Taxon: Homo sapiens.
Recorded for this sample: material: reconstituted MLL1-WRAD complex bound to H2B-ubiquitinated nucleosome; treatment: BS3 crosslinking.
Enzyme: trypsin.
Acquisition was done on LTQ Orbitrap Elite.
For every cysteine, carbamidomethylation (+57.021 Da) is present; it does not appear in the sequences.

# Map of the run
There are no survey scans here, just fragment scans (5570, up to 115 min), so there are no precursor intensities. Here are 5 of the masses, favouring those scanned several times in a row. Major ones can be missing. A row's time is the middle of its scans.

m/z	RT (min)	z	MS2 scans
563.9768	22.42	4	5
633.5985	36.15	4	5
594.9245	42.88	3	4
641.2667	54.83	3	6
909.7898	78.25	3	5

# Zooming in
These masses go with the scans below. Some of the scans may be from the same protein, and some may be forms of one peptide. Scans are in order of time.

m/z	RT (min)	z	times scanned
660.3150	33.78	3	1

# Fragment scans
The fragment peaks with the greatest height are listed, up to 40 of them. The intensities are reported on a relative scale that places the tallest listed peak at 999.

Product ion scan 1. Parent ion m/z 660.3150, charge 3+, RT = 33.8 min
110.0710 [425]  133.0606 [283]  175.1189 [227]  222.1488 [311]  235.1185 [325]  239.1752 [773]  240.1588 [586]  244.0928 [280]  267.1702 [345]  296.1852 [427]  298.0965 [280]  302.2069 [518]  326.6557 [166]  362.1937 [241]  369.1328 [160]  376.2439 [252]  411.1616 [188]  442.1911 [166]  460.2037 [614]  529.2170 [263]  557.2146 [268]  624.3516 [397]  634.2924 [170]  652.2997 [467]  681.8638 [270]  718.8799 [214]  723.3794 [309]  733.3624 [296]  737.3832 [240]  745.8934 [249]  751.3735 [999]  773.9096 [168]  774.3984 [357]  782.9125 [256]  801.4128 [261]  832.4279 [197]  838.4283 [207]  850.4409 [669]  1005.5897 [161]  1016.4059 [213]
Interpreted peaks:
133.0606	y1 +N
460.2037	y4 +PTE
1016.4059	y9
652.2997	b6
326.6557	b6++
751.3735	b7 +V
850.4409	b8 +V
244.0928	y2-H2O
442.1911	y4-H2O
634.2924	b6-H2O
733.3624	b7-H2O
832.4279	b8-H2O
723.3794	a7
369.1328	internal ACH
411.1616	internal GHTD
110.0710	imm(H)
Best candidate: LQGHTDVVISTACHPTEN [90%]
Source protein: WD repeat-containing protein 5 (WDR5, P61964)

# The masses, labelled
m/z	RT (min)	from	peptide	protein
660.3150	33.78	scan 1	LQGHTDVVISTACHPTEN	WDR5